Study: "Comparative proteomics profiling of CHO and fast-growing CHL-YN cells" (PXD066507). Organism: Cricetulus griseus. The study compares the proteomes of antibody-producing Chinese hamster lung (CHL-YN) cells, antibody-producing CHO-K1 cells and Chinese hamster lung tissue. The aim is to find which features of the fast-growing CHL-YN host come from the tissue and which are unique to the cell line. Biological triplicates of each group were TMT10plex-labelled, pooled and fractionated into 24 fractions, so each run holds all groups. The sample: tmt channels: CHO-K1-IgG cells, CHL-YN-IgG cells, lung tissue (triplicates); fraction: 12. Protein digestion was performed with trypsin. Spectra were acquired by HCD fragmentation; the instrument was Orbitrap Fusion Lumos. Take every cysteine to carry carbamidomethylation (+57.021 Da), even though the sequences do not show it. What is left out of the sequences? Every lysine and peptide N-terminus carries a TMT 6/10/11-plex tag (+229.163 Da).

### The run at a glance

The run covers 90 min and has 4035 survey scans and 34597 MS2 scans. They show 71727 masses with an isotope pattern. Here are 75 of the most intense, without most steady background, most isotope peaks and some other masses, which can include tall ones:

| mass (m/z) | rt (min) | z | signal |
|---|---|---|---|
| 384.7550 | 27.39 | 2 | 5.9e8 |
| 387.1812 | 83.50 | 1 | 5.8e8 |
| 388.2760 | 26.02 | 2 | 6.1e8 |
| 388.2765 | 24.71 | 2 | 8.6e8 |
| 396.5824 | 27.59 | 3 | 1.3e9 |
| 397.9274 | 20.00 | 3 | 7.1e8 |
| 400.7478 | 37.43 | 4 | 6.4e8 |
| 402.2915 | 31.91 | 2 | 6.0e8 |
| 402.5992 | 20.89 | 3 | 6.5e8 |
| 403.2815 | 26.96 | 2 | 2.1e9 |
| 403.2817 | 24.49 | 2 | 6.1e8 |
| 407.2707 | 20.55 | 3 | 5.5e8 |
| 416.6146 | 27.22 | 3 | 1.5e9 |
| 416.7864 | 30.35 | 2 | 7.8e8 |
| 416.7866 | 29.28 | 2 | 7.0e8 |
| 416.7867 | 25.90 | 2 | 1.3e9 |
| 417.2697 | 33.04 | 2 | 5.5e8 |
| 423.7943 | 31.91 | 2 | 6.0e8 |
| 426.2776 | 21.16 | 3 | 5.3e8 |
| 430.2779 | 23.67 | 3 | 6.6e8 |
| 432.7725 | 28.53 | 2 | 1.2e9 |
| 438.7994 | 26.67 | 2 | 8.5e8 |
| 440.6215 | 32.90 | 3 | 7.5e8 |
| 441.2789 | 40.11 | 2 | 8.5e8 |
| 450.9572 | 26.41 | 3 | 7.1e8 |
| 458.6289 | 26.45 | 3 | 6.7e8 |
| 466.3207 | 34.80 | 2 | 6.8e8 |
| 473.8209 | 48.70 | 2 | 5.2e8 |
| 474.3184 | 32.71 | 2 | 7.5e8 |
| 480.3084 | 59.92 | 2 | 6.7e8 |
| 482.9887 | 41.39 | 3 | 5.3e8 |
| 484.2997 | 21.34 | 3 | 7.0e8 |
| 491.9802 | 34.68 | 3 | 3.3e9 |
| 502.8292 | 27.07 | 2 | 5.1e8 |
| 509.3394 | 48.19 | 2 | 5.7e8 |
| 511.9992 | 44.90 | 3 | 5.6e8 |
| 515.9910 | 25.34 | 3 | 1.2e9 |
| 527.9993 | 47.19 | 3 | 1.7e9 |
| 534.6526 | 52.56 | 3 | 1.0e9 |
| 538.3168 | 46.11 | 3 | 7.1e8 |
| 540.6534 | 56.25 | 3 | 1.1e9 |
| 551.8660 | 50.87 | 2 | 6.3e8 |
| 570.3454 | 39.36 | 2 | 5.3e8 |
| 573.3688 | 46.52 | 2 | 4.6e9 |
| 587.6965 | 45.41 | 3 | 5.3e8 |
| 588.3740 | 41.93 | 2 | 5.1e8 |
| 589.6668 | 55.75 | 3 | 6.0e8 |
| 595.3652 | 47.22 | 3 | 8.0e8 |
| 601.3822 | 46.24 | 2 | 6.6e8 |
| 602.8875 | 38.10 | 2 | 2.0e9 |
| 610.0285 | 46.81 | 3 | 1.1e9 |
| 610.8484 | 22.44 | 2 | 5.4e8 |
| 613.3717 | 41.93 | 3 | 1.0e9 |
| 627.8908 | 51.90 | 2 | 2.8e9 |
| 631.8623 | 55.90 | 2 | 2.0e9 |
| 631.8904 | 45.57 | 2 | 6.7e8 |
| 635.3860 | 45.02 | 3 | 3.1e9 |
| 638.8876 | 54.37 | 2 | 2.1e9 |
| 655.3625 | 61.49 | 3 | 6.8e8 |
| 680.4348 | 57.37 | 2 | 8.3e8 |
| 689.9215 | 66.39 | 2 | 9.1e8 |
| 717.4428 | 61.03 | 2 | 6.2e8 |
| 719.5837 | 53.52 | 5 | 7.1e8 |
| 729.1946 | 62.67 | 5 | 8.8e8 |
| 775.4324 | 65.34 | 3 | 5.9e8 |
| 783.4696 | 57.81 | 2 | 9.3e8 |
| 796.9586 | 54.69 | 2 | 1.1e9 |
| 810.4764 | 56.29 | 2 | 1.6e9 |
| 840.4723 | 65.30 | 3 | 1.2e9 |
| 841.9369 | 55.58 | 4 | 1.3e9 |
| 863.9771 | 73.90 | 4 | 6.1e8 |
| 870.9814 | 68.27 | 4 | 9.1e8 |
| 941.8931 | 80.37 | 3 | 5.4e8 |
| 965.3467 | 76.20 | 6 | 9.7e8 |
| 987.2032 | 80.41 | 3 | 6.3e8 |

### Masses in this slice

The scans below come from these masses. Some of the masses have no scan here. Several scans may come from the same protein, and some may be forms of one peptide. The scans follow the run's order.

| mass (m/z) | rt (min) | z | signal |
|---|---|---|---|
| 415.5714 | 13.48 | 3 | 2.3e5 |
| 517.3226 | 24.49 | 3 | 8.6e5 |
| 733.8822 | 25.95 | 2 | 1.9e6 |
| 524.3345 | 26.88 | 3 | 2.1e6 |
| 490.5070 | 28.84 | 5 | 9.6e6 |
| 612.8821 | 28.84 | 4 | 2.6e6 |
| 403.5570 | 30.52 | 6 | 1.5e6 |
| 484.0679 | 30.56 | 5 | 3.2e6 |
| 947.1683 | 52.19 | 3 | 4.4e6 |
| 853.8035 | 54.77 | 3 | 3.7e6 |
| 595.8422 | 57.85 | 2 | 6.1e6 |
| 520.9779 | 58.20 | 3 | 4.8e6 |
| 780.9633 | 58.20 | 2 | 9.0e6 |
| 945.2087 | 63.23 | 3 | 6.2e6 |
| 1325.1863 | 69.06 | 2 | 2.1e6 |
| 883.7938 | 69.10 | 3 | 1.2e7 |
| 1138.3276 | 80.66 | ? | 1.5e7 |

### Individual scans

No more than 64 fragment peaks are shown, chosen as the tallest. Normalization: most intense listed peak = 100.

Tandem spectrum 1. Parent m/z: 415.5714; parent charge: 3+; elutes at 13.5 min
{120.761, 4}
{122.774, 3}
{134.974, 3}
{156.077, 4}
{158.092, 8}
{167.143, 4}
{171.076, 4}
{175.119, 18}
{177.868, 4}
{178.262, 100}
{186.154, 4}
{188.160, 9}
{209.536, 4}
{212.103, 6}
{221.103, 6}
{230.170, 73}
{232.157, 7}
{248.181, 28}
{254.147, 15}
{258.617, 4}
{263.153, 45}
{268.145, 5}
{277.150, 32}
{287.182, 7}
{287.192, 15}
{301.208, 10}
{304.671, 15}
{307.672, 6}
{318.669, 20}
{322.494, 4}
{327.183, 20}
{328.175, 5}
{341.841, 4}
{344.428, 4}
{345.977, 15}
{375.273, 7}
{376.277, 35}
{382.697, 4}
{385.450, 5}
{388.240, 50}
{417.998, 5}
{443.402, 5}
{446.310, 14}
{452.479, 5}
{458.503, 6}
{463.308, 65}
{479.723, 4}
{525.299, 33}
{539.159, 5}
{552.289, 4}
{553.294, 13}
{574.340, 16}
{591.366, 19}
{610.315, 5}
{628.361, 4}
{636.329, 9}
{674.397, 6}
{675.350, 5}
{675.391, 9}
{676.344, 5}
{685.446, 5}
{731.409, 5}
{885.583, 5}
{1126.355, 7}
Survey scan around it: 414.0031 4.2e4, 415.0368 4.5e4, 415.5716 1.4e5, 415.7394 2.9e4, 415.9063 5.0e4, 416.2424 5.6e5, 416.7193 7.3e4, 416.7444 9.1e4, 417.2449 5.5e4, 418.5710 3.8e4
Explained peaks: y1 +K at 376.277; y2 +S at 463.308; y2^2 at 232.157; y3 +Q at 591.366; b1 +G at 287.192; b3 +EH at 553.294; b3^2 at 277.150; y3-NH3 at 574.340; y3-H2O^2 at 287.182; y4-H2O at 674.397; y4-NH3 at 675.391; b3-H2O^2 at 268.145; b4-H2O at 636.329; b4-H2O^2 at 318.669; b5-H2O^2 at 382.697; a2 at 388.240; a3 at 525.299; intact tag at 230.170
Top candidate: GEHTQSK
Confidence in the match: 85%
Lower-ranked matches: another sequence or form (confidence 15%)
From: LIM domain and actin binding 1 (Lima1, G3HX69)

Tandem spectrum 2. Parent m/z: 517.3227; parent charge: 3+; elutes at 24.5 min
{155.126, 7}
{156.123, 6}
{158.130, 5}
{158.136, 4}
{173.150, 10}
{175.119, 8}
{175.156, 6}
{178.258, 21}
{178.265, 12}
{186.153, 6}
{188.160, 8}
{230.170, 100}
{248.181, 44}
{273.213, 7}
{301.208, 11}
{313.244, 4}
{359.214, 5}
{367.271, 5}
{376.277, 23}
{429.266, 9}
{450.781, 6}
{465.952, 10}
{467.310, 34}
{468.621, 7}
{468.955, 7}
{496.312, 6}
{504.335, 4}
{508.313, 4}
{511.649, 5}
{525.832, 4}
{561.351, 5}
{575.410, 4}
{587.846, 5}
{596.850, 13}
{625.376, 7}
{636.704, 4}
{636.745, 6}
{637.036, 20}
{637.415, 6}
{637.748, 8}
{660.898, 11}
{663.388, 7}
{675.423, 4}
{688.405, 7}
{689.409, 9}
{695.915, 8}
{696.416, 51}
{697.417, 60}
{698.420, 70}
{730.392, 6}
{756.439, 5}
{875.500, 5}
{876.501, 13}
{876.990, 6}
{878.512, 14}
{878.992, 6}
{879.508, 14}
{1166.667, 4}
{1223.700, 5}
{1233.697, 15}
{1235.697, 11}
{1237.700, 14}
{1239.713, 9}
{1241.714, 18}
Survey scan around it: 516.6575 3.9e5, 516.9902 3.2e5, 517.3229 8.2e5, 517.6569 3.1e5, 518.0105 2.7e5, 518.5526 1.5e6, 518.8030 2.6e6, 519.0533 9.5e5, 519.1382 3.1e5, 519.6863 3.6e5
Explained peaks: y1 +K at 376.277; y2^2 +K at 367.271; y5^2 +TES at 525.832; y6^2 +A at 561.351; y7^2 +Q at 625.376; b1 +A at 301.208; b2 +Q at 429.266; b5 +ATE at 730.392; b7^2 +SK at 587.846; a1 at 273.213; parent-NH3^3 at 511.649; intact tag at 230.170
Top candidate: AQATESKK
Confidence in the match: 90%
From: LIM domain and actin binding 1 (Lima1, G3HX69)

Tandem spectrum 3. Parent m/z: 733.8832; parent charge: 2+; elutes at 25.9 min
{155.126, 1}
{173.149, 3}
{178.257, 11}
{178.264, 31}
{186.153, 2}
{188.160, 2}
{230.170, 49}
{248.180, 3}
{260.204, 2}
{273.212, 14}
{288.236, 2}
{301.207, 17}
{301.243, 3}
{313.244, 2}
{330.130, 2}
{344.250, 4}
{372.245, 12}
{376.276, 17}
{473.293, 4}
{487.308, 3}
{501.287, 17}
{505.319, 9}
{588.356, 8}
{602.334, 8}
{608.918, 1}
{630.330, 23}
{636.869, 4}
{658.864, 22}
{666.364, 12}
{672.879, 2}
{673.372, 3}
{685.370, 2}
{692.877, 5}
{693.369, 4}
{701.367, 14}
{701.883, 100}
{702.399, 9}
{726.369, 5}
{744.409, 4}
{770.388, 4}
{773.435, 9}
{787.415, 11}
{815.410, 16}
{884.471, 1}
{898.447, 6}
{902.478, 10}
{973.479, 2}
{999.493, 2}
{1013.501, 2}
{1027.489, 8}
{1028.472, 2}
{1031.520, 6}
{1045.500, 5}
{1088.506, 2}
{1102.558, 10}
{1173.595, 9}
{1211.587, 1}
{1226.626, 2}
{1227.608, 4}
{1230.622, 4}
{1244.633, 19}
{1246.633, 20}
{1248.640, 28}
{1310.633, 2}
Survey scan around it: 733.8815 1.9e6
Explained peaks: y1 +K at 376.276; y2 +E at 505.319; b1 +A at 301.207; b2 +A at 372.245; b3 +E at 501.287; b4 +E at 630.330; b5 +A at 701.367; b6 +N at 815.410; y2-H2O at 487.308; y3-CH4SO at 588.356; y4-CH4SO at 702.399; y5-CH4SO at 773.435; y6-CH4SO at 902.478; y7-CH4SO at 1031.520; y8-CH4SO at 1102.558; b7-CH4SO at 898.447; b8-CH4SO at 1027.489; a1 at 273.212; a2 at 344.250; a3 at 473.293; a4 at 602.334; a5 at 673.372; a6 at 787.415; parent-CH4SO^2 at 701.883; int(AEE) at 330.130; intact tag at 230.170
Top candidate: AAEEANM[Oxidation]EK
Confidence in the match: 99%
From: LIM domain and actin binding 1 (Lima1, G3HX69)

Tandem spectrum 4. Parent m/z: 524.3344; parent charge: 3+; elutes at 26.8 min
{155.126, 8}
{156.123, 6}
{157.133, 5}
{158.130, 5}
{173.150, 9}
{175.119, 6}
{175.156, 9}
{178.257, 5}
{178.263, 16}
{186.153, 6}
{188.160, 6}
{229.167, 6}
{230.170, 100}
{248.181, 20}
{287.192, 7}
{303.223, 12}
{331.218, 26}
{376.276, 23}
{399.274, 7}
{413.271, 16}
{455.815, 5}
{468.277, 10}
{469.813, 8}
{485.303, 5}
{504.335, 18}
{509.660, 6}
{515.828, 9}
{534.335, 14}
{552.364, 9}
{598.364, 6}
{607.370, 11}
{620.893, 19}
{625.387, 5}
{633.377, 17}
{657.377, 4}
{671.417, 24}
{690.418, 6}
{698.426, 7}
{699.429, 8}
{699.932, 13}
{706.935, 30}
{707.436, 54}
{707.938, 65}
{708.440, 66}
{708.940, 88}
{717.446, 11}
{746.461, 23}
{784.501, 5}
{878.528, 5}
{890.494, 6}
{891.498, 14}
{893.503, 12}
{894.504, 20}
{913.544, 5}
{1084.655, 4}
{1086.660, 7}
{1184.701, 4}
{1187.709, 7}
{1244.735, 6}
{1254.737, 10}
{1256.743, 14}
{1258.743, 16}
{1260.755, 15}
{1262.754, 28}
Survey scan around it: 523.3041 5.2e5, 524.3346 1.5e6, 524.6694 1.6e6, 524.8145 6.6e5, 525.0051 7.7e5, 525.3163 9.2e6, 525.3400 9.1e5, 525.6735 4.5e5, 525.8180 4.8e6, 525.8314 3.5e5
Explained peaks: y1 +K at 376.276; y2 +Q at 504.335; y3 +E at 633.377; y4 +L at 746.461; y5^2 +K at 552.364; y6^2 +H at 620.893; b1 +T at 331.218; b2 +H at 468.277; b3^2 +K at 413.271; b4^2 +L at 469.813; b5^2 +E at 534.335; b6^2 +Q at 598.364; a1 at 303.223; intact tag at 230.170
Top candidate: THKLEQK
Confidence in the match: 99%
From: LIM domain and actin binding 1 (Lima1, G3HX69)

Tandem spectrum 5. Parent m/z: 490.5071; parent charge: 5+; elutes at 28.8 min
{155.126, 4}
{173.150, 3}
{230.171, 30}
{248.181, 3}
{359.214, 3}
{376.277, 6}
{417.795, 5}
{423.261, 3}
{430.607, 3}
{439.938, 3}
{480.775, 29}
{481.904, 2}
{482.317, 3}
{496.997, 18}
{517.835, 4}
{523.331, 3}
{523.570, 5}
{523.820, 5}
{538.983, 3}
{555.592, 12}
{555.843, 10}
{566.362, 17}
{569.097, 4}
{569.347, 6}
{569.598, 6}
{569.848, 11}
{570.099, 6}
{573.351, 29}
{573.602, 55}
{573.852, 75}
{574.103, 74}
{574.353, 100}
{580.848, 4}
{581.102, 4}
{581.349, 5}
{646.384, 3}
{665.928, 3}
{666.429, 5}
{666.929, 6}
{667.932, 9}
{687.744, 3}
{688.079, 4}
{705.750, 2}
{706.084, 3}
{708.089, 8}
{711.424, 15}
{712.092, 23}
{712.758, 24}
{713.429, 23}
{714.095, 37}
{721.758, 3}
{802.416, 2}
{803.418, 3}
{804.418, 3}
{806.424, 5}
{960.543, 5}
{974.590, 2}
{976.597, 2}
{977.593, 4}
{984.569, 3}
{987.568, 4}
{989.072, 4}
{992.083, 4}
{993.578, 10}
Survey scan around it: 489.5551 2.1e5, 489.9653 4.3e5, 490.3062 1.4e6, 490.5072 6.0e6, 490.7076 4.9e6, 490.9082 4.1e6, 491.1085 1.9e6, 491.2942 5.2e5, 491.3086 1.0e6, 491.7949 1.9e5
Explained peaks: y1 +K at 376.277; y3^2 +TK at 417.795; y4^2 +E at 482.317; y5^2 +A at 517.835; y6^2 +P at 566.362; y7^3 +K at 496.997; b1 +E at 359.214; b3^2 +KE at 423.261; b4 +D at 960.543; b4^2 at 480.775; b5^3 +K at 439.938; b8^3 +PAE at 538.983; intact tag at 230.171
Top candidate: EKEDKPAETKK
Confidence in the match: 90%
From: LIM domain and actin binding 1 (Lima1, G3HX69)

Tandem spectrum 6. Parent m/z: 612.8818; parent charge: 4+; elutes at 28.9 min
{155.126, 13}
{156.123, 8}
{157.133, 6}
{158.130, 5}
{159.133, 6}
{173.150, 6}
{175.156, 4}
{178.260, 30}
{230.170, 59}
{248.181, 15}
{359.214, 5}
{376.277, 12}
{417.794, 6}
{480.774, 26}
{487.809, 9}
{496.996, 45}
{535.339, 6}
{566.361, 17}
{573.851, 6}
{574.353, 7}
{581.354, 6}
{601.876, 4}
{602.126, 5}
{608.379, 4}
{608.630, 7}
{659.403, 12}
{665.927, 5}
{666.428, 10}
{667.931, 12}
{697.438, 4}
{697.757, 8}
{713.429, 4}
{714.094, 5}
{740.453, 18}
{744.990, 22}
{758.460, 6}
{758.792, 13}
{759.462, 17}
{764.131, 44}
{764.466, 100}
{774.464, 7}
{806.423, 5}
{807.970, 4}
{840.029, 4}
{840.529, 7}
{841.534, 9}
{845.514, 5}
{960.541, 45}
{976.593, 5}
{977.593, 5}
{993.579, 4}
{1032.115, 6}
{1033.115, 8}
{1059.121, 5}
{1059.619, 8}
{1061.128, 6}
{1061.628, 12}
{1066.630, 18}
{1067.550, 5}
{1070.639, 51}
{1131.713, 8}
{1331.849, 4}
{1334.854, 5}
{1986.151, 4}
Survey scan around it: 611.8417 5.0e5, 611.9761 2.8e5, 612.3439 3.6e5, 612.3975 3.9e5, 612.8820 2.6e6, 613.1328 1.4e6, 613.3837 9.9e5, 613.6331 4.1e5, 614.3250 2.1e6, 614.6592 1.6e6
Same neutral mass as scan 5, at another charge and at about the same time. Recurring here: that scan's b1, b4, b4^2, y1, y3^2, y6^2 and y7^3.
Explained peaks: y1 +K at 376.277; y3^2 +TK at 417.794; y6 +PAE at 1131.713; y6^2 at 566.361; y7^2 +K at 744.990; y7^3 at 496.996; y8^3 +D at 535.339; y10^3 +KE at 697.438; b1 +E at 359.214; b3 +KE at 845.514; b4 +D at 960.541; b4^2 at 480.774; b5^2 +K at 659.403; b8^2 +PAE at 807.970; parent-H2O^4 at 608.379; parent-NH3^4 at 608.630; intact tag at 230.170
Top candidate: EKEDKPAETKK
Confidence in the match: 99%
From: LIM domain and actin binding 1 (Lima1, G3HX69)

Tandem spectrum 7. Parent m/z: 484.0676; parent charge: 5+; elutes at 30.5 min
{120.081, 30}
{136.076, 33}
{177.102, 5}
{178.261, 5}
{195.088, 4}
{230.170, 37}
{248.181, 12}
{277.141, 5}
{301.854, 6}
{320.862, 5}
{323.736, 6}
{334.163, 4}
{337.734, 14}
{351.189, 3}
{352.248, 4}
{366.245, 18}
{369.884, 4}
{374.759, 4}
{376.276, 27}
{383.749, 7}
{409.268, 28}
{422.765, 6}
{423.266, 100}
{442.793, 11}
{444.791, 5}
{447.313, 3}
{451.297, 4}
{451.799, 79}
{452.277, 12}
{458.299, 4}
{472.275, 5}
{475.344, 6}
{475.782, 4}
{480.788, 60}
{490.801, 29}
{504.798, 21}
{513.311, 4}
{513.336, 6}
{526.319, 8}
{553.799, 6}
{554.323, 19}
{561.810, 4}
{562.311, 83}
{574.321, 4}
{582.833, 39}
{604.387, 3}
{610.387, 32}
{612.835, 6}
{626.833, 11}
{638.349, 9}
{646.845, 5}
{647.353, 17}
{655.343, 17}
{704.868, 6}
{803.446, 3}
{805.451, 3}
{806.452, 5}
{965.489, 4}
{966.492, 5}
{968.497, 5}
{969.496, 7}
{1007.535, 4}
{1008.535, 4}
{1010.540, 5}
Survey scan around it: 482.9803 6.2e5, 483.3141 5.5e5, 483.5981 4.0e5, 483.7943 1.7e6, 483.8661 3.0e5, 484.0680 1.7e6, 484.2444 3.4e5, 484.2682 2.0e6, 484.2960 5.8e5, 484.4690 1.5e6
Explained peaks: y1 +K at 376.276; y2 +H at 513.336; y3 +P at 610.387; y4^2 +R at 383.749; y5^2 +H at 452.277; y5^3 at 301.854; y6^2 +G at 480.788; y6^3 at 320.862; y7^2 +F at 554.323; y7^3 at 369.884; y8^2 +G at 582.833; y9^2 +E at 647.353; y10^2 +D at 704.868; b2^2 +SK at 337.734; b3^2 +G at 366.245; b4^2 +N at 423.266; b5^2 +Y at 504.798; b6^2 +D at 562.311; b7^2 +E at 626.833; b8^2 +G at 655.343; y6-NH3^2 at 472.275; y8-NH3^2 at 574.321; y9-H2O^2 at 638.349; b6-NH3^2 at 553.799; int(GH) at 195.088; int(GHR) at 351.189; imm. F at 120.081; imm. Y at 136.076; intact tag at 230.170
Top candidate: SKGNYDEGFGHRPHK
Confidence in the match: 99%
From: LIM domain and actin binding 1 (Lima1, G3HX69)

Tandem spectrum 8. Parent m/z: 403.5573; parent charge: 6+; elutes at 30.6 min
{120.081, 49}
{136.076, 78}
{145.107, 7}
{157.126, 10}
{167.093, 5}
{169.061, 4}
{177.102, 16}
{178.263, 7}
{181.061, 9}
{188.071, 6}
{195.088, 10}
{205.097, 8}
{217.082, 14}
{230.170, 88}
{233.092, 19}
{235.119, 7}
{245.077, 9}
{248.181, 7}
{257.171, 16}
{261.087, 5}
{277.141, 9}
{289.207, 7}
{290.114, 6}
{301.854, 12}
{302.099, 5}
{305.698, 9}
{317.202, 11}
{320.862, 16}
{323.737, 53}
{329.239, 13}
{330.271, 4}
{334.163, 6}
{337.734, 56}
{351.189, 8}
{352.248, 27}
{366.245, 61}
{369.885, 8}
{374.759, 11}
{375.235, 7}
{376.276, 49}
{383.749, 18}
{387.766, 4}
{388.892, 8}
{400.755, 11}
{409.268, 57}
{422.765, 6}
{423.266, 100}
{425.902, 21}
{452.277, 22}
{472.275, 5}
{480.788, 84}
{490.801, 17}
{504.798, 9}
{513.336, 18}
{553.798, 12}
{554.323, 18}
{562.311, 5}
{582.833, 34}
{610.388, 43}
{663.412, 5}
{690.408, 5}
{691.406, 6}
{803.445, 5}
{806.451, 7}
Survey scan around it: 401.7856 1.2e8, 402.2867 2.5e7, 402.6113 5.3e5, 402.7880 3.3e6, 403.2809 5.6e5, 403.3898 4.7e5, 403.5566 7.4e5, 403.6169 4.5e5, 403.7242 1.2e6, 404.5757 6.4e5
Same neutral mass as scan 7, at another charge and at about the same time. Shared peaks include that scan's y4^2, y5^2, y5^3, y6^2, y6^3, y7^2, y7^3 and y8^2.
Explained peaks: y1 +K at 376.276; y2 +H at 513.336; y2^2 at 257.171; y3 +P at 610.388; y3^2 at 305.698; y4^2 +R at 383.749; y5^2 +H at 452.277; y5^3 at 301.854; y6^2 +G at 480.788; y6^3 at 320.862; y7^2 +F at 554.323; y7^3 at 369.885; y8^2 +G at 582.833; y8^3 at 388.892; b1 +S at 317.202; b2^2 +K at 337.734; b3^2 +G at 366.245; b4^2 +N at 423.266; b5^2 +Y at 504.798; b6^2 +D at 562.311; y4-NH3^2 at 375.235; y6-NH3^2 at 472.275; b6-NH3^2 at 553.798; a1 at 289.207; int(GH-CO) at 167.093; int(GF-CO) at 177.102; int(GH) at 195.088; int(GF) at 205.097; int(DE-CO) at 217.082; int(PH) at 235.119; int(DE) at 245.077; int(DEG) at 302.099; int(GHR) at 351.189; imm. F at 120.081; imm. Y at 136.076; intact tag at 230.170
Top candidate: SKGNYDEGFGHRPHK
Confidence in the match: 99%
From: LIM domain and actin binding 1 (Lima1, G3HX69)

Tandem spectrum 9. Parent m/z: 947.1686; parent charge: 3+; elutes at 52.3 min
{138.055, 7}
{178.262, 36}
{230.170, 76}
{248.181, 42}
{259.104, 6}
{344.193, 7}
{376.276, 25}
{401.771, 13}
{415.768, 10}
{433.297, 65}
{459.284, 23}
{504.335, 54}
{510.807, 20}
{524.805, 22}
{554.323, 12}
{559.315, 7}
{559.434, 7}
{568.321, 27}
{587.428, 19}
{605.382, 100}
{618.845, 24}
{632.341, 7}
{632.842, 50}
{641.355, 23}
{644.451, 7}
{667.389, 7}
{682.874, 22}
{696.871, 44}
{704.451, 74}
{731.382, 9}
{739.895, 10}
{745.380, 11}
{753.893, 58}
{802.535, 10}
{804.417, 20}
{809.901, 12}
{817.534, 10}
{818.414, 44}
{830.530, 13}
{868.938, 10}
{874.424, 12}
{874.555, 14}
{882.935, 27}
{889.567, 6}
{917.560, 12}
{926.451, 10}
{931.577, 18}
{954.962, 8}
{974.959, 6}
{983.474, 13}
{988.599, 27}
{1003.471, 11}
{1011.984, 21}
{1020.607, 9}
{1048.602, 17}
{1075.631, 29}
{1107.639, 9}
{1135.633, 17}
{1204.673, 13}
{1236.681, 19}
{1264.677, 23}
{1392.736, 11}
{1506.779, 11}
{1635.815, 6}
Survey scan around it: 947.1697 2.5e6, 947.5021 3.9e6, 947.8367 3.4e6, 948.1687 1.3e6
Explained peaks: y1 +K at 376.276; y2 +G at 433.297; y3 +A at 504.335; y4 +T at 605.382; y5 +V at 704.451; y6 +I at 817.534; y7 +G at 874.555; y8 +G at 931.577; y9 +G at 988.599; y10 +S at 1075.631; y11 +E at 1204.673; b1 +K at 587.428; b2 +G at 644.451; b3 +W at 830.530; b3^2 at 415.768; b4 +S at 917.560; b4^2 at 459.284; b5 +M at 1048.602; b5^2 at 524.805; b6 +S at 1135.633; b6^2 at 568.321; b7 +E at 1264.677; b7^2 at 632.842; b8 +Q at 1392.736; b8^2 at 696.871; b9 +N at 1506.779; b9^2 at 753.893; b10 +E at 1635.815; b10^2 at 818.414; b11^2 +E at 882.935; b12^2 +S at 926.451; b13^2 +G at 954.962; b14^2 +G at 983.474; b15^2 +G at 1011.984; b6-H2O^2 at 559.315; b9-NH3^2 at 745.380; b10-NH3^2 at 809.901; b11-NH3^2 at 874.424; b14-NH3^2 at 974.959; b15-NH3^2 at 1003.471; a1 at 559.434; a3 at 802.535; a4 at 889.567; a5 at 1020.607; a6 at 1107.639; a7 at 1236.681; int(SGGG) at 259.104; intact tag at 230.170
Top candidate: KGWSMSEQNEESGGGIVTAGK
Confidence in the match: 99%
From: LIM domain and actin binding 1 (Lima1, G3HX69)

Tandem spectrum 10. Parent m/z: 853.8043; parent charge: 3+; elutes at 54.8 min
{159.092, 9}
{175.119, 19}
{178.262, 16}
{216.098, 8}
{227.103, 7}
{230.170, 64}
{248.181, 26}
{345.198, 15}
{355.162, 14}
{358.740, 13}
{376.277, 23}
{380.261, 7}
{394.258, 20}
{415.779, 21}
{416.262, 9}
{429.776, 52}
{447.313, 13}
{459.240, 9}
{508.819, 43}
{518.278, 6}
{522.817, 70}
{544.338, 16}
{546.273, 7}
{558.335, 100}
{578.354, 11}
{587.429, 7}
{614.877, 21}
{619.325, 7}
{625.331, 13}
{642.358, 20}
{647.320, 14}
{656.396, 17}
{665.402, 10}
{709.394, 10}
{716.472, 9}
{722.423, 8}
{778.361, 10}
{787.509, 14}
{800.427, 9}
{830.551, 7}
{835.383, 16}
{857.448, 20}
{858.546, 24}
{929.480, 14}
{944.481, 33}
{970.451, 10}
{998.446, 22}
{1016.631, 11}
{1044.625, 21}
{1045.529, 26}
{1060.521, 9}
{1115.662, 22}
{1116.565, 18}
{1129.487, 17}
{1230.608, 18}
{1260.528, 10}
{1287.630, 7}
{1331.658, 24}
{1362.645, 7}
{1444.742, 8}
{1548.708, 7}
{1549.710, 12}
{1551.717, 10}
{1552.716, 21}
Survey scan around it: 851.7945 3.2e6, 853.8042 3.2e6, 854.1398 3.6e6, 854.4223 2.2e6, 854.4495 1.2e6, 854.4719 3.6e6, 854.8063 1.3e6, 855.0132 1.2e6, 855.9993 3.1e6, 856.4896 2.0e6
Explained peaks: y1 +R at 175.119; y3 +QI at 416.262; y5 +PE at 642.358; y7 +GT at 800.427; y8 +G at 857.448; y9 +S at 944.481; y10 +T at 1045.529; y11 +A at 1116.565; y12 +N at 1230.608; y13 +T at 1331.658; y14 +I at 1444.742; b1 +K at 587.429; b2 +E at 716.472; b2^2 at 358.740; b3 +A at 787.509; b3^2 at 394.258; b4 +A at 858.546; b4^2 at 429.776; b5 +W at 1044.625; b5^2 at 522.817; b6 +A at 1115.662; b6^2 at 558.335; b7^2 +I at 614.877; b8^2 +T at 665.402; b9^2 +N at 722.423; y5-NH3 at 625.331; b8-H2O^2 at 656.396; a4 at 830.551; a5 at 1016.631; int(TN) at 216.098; int(PE) at 227.103; int(PEQ) at 355.162; imm. W at 159.092; intact tag at 230.170
Top candidate: KEAAWAITNATSGGTPEQIR
Confidence in the match: 99%
From: Importin subunit alpha (Kpna6, G3H951)
Apparently also in the isolation window: DNSTMGYMMAK, charge 2, m/z 853.92; its peaks: y1 at 376.277; y2 at 447.313; b2 at 459.240; b3 at 546.273; y3 at 578.354; b4 at 647.320; y4 at 709.394; b5 at 778.361; b6 at 835.383; y6 at 929.480; b7 at 998.446; y7 at 1060.521; b8 at 1129.487; b9 at 1260.528; y10 at 1362.645

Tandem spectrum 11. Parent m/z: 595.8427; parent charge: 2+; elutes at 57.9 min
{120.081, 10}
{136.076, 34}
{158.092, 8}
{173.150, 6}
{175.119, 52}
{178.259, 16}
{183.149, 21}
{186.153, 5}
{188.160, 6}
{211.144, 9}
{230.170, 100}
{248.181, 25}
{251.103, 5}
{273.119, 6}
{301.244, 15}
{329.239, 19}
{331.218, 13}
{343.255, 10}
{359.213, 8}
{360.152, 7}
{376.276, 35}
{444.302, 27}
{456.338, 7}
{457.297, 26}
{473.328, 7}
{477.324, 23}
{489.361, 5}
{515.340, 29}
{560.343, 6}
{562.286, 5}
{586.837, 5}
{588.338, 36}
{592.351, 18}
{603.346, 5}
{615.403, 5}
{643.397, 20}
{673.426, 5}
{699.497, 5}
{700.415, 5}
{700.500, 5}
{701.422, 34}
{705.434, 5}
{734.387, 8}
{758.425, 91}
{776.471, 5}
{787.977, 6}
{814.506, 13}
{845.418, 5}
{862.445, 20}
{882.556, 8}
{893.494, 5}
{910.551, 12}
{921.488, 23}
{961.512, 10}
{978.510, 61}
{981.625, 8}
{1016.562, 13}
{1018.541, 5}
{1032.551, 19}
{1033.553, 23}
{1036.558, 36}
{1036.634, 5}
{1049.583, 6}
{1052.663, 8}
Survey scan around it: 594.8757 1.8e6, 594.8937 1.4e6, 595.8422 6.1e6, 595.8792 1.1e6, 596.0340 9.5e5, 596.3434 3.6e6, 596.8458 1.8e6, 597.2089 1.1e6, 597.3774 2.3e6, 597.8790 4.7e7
Explained peaks: y1 +R at 175.119; y5 at 603.346; y6 +M at 734.387; y7 +Q at 862.445; b1 +V at 329.239; b2 +Q at 457.297; b3 +M at 588.338; b4 +L at 701.422; b5 +L at 814.506; b7 +SD at 1016.562; y1-NH3 at 158.092; y2-NH3 at 273.119; y3-NH3 at 360.152; y7-NH3 at 845.418; a1 at 301.244; a3 at 560.343; a4 at 673.426; parent-H2O^2 at 586.837; intact tag at 230.170
Top candidate: VQMLLSDR
Confidence in the match: 99%
From: Pre-mRNA-processing-splicing factor 8 (Prpf8, A0A9J7GDA7)

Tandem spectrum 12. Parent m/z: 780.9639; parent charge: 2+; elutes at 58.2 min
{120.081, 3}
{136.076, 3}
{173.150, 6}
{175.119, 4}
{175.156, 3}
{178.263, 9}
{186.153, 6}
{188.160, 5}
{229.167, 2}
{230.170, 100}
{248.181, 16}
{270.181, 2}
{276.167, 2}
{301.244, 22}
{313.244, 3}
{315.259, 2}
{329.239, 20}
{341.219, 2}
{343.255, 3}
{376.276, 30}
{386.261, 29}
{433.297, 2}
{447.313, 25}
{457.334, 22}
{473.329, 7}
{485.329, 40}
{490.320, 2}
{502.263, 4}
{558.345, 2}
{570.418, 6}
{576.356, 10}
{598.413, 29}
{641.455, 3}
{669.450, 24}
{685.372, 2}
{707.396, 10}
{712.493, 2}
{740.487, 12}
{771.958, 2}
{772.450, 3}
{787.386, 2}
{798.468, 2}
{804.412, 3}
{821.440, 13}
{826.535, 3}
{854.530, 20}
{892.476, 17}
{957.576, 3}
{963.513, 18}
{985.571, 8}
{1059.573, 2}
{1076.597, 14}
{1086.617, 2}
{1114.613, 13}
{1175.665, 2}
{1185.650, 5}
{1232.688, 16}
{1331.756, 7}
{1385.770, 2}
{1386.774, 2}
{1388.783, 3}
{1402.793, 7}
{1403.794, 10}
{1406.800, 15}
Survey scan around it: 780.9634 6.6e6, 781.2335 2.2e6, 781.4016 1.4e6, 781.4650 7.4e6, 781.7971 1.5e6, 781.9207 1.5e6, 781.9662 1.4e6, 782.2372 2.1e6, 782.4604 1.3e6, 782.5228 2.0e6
Explained peaks: y1 +K at 376.276; y2 +A at 447.313; y3 +E at 576.356; y4 +M at 707.396; y5 +N at 821.440; y6 +A at 892.476; y7 +A at 963.513; y8 +L at 1076.597; y9 +V at 1175.665; y10 +G at 1232.688; b1 +V at 329.239; b2 +G at 386.261; b3 +V at 485.329; b4 +L at 598.413; b5 +A at 669.450; b6 +A at 740.487; b7 +N at 854.530; b8 +M at 985.571; b9 +E at 1114.613; b10 +A at 1185.650; y3-H2O at 558.345; y5-NH3 at 804.412; y8-NH3 at 1059.573; a1 at 301.244; a3 at 457.334; a4 at 570.418; a5 at 641.455; a6 at 712.493; a7 at 826.535; a8 at 957.576; a9 at 1086.617; parent-H2O^2 at 771.958; parent-NH3^2 at 772.450; int(GVL) at 270.181; int(GVLA) at 341.219; intact tag at 230.170
Top candidate: VGVLAANMEAK
Confidence in the match: 99%
From: LIM domain and actin binding 1 (Lima1, G3HX69)

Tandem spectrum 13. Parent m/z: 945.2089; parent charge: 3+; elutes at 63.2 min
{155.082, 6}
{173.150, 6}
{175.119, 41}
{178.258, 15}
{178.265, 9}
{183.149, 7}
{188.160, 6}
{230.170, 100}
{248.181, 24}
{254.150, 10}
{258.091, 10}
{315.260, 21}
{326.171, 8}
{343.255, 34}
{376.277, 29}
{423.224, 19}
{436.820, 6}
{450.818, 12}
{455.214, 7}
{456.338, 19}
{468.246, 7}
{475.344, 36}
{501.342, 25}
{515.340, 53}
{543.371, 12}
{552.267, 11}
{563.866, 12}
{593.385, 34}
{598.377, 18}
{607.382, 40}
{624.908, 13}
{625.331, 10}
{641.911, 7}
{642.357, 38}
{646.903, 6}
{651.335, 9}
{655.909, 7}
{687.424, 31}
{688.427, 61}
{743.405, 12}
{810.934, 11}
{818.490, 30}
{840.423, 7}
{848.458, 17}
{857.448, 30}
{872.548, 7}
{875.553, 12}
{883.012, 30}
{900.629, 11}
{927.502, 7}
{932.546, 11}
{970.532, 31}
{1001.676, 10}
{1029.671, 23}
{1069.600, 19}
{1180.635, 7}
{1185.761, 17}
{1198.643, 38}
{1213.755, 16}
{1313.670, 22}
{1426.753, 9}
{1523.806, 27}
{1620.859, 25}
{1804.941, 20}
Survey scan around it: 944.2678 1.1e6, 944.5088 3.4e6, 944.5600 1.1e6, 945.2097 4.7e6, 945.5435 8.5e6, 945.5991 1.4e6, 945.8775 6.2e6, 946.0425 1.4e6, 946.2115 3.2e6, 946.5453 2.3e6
Explained peaks: y1 +R at 175.119; y6 at 642.357; y7 +T at 743.405; y8 +N at 857.448; y9 +I at 970.532; y10 +V at 1069.600; y11 +E at 1198.643; y12 +D at 1313.670; y13 +I at 1426.753; y14 +P at 1523.806; y15 +P at 1620.859; y15^2 at 810.934; y17 +PS at 1804.941; b1 +L at 343.255; b2 +L at 456.338; b3 +S at 543.371; b4 +K at 900.629; b4^2 at 450.818; b5 +E at 1029.671; b5^2 at 515.340; b6^2 +P at 563.866; b7 +S at 1213.755; b7^2 at 607.382; b8^2 +P at 655.909; b11^2 +PID at 818.490; b12^2 +E at 883.012; b13^2 +V at 932.546; y6-NH3 at 625.331; y8-NH3 at 840.423; y11-H2O at 1180.635; b7-H2O^2 at 598.377; b8-H2O^2 at 646.903; a1 at 315.260; a5 at 1001.676; a7 at 1185.761; int(PG) at 155.082; int(PGV) at 254.150; int(PID) at 326.171; int(PPID) at 423.224; int(PIDE) at 455.214; int(PGVVD) at 468.246; int(PPIDE) at 552.267; int(PPIDEV) at 651.335; int(LSKE) at 687.424; intact tag at 230.170
Top candidate: LLSKEPSPPIDEVINTPGVVDR
Confidence in the match: 99%
From: Importin subunit alpha (Kpna6, G3H951)

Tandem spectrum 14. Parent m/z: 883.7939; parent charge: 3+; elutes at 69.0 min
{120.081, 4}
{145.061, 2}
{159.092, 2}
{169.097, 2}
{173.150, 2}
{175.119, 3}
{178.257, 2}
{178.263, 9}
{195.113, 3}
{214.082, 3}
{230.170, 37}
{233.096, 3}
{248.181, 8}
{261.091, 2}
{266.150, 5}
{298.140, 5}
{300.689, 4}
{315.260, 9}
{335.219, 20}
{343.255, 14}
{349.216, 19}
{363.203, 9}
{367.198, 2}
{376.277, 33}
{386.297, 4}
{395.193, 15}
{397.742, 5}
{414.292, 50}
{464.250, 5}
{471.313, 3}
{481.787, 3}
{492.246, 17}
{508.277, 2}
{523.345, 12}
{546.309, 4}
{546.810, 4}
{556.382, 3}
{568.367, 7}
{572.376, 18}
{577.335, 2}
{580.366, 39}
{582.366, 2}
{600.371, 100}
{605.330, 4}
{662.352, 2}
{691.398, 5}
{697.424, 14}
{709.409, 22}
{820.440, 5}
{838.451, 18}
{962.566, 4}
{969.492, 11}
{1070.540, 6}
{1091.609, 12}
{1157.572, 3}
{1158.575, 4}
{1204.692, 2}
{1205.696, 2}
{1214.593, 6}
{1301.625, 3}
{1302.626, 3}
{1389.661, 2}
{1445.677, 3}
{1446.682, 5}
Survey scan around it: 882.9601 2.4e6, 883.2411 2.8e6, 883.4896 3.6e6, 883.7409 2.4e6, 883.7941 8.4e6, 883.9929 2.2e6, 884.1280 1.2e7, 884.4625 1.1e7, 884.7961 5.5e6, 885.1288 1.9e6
Explained peaks: y1 +K at 376.277; y2 +F at 523.345; y3 +G at 580.366; y4 +E at 709.409; y5 +E at 838.451; y6 +M at 969.492; y7 +T at 1070.540; y8 +S at 1157.572; y9 +G at 1214.593; y10 +S at 1301.625; y12 +GS at 1445.677; b1 +I at 343.255; b2 +A at 414.292; b3 +W at 600.371; b4 +P at 697.424; b7 +PPA at 962.566; b8 +E at 1091.609; b9 +L at 1204.692; y4-H2O at 691.398; y5-H2O at 820.440; b3-H2O at 582.366; a1 at 315.260; a2 at 386.297; a3 at 572.376; int(GS) at 145.061; int(PA) at 169.097; int(PP) at 195.113; int(TM) at 233.096; int(ME) at 261.091; int(PPA) at 266.150; int(PAE) at 298.140; int(PPPA) at 363.203; int(PPAE) at 395.193; int(PPPAE) at 492.246; int(PPAEL) at 508.277; int(PPPAEL) at 605.330; imm. F at 120.081; imm. W at 159.092; intact tag at 230.170; y8 M+1 at 1158.575; b9 M+1 at 1205.696; y10 M+1 at 1302.626; y12 M+1 at 1446.682
Top candidate: IAWPPPAELGSSGSTMEEGFK
Confidence in the match: 99%
From: LIM domain and actin binding 1 (Lima1, G3HX69)

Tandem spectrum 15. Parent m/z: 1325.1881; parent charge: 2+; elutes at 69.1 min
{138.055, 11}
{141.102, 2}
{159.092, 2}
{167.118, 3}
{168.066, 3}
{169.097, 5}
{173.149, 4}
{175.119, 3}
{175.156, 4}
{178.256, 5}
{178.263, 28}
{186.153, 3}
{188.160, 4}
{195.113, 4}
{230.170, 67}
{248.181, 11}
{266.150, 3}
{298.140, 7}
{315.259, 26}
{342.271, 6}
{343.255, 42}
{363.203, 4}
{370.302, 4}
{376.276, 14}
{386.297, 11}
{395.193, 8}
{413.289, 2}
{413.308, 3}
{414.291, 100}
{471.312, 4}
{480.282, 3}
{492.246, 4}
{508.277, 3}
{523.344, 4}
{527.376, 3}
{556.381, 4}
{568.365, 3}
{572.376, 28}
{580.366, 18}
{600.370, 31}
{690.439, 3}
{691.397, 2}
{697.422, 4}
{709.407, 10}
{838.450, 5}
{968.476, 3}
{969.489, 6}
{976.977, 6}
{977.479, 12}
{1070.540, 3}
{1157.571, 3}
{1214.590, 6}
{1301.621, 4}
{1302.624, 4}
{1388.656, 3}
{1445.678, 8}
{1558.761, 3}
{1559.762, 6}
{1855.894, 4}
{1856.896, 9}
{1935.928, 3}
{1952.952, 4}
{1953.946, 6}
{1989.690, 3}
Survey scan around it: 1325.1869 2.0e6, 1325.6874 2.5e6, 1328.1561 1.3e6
The same neutral mass as scan 14, at another charge and at about the same time. The peaks in common include scan 14's y4, y5, y6, y7, y8, y9, y10 and y12.
Explained peaks: y1 +K at 376.276; y2 +F at 523.344; y3 +G at 580.366; y4 +E at 709.407; y5 +E at 838.450; y6 +M at 969.489; y7 +T at 1070.540; y8 +S at 1157.571; y9 +G at 1214.590; y10 +S at 1301.621; y11 +S at 1388.656; y12 +G at 1445.678; y13 +L at 1558.761; y16 +PAE at 1855.894; y17 +P at 1952.952; y17^2 at 976.977; b1 +I at 343.255; b2 +A at 414.291; b3 +W at 600.370; b4 +P at 697.422; y4-H2O at 691.397; y17-NH3 at 1935.928; a1 at 315.259; a2 at 386.297; a3 at 572.376; int(PA-CO) at 141.102; int(PP-CO) at 167.118; int(PA) at 169.097; int(PP) at 195.113; int(PPA) at 266.150; int(PAE) at 298.140; int(PPPA) at 363.203; int(PPAE) at 395.193; int(PPPAE) at 492.246; int(PPAEL) at 508.277; imm. W at 159.092; intact tag at 230.170; y17^2 M+1 at 977.479; y10 M+1 at 1302.624; y13 M+1 at 1559.762; y17 M+1 at 1953.946
Top candidate: IAWPPPAELGSSGSTMEEGFK
Confidence in the match: 99%
From: LIM domain and actin binding 1 (Lima1, G3HX69)

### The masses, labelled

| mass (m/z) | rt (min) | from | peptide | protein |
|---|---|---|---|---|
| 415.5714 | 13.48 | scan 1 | GEHTQSK | Lima1 |
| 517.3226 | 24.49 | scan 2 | AQATESKK | Lima1 |
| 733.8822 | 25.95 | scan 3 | AAEEANM[Oxidation]EK | Lima1 |
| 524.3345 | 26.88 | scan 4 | THKLEQK | Lima1 |
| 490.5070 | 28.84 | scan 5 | EKEDKPAETKK | Lima1 |
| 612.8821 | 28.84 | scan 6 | EKEDKPAETKK | Lima1 |
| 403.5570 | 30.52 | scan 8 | SKGNYDEGFGHRPHK | Lima1 |
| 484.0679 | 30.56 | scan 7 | SKGNYDEGFGHRPHK | Lima1 |
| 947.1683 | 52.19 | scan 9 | KGWSMSEQNEESGGGIVTAGK | Lima1 |
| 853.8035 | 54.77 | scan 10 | KEAAWAITNATSGGTPEQIR | Kpna6 |
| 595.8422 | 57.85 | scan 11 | VQMLLSDR | Prpf8 |
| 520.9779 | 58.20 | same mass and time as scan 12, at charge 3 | VGVLAANMEAK | Lima1 |
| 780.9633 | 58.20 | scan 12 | VGVLAANMEAK | Lima1 |
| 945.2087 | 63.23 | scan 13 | LLSKEPSPPIDEVINTPGVVDR | Kpna6 |
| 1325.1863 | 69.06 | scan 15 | IAWPPPAELGSSGSTMEEGFK | Lima1 |
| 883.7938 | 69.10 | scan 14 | IAWPPPAELGSSGSTMEEGFK | Lima1 |
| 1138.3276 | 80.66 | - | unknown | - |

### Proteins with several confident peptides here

- Scans 1, 2, 3, 4, 5, 6, 7, 8, 9, 12, 14 and 15: 9 peptides of LIM domain and actin binding 1 (Lima1, G3HX69). These scans cover residues 44-52, 153-160, 204-210, 300-306, 448-462, 501-511, 517-527, 530-550 and 613-633 of its 759 residues.
- Scans 10 and 13: 2 peptides of Importin subunit alpha (Kpna6, G3H951). These scans cover residues 107-128 and 396-415 of its 536 residues.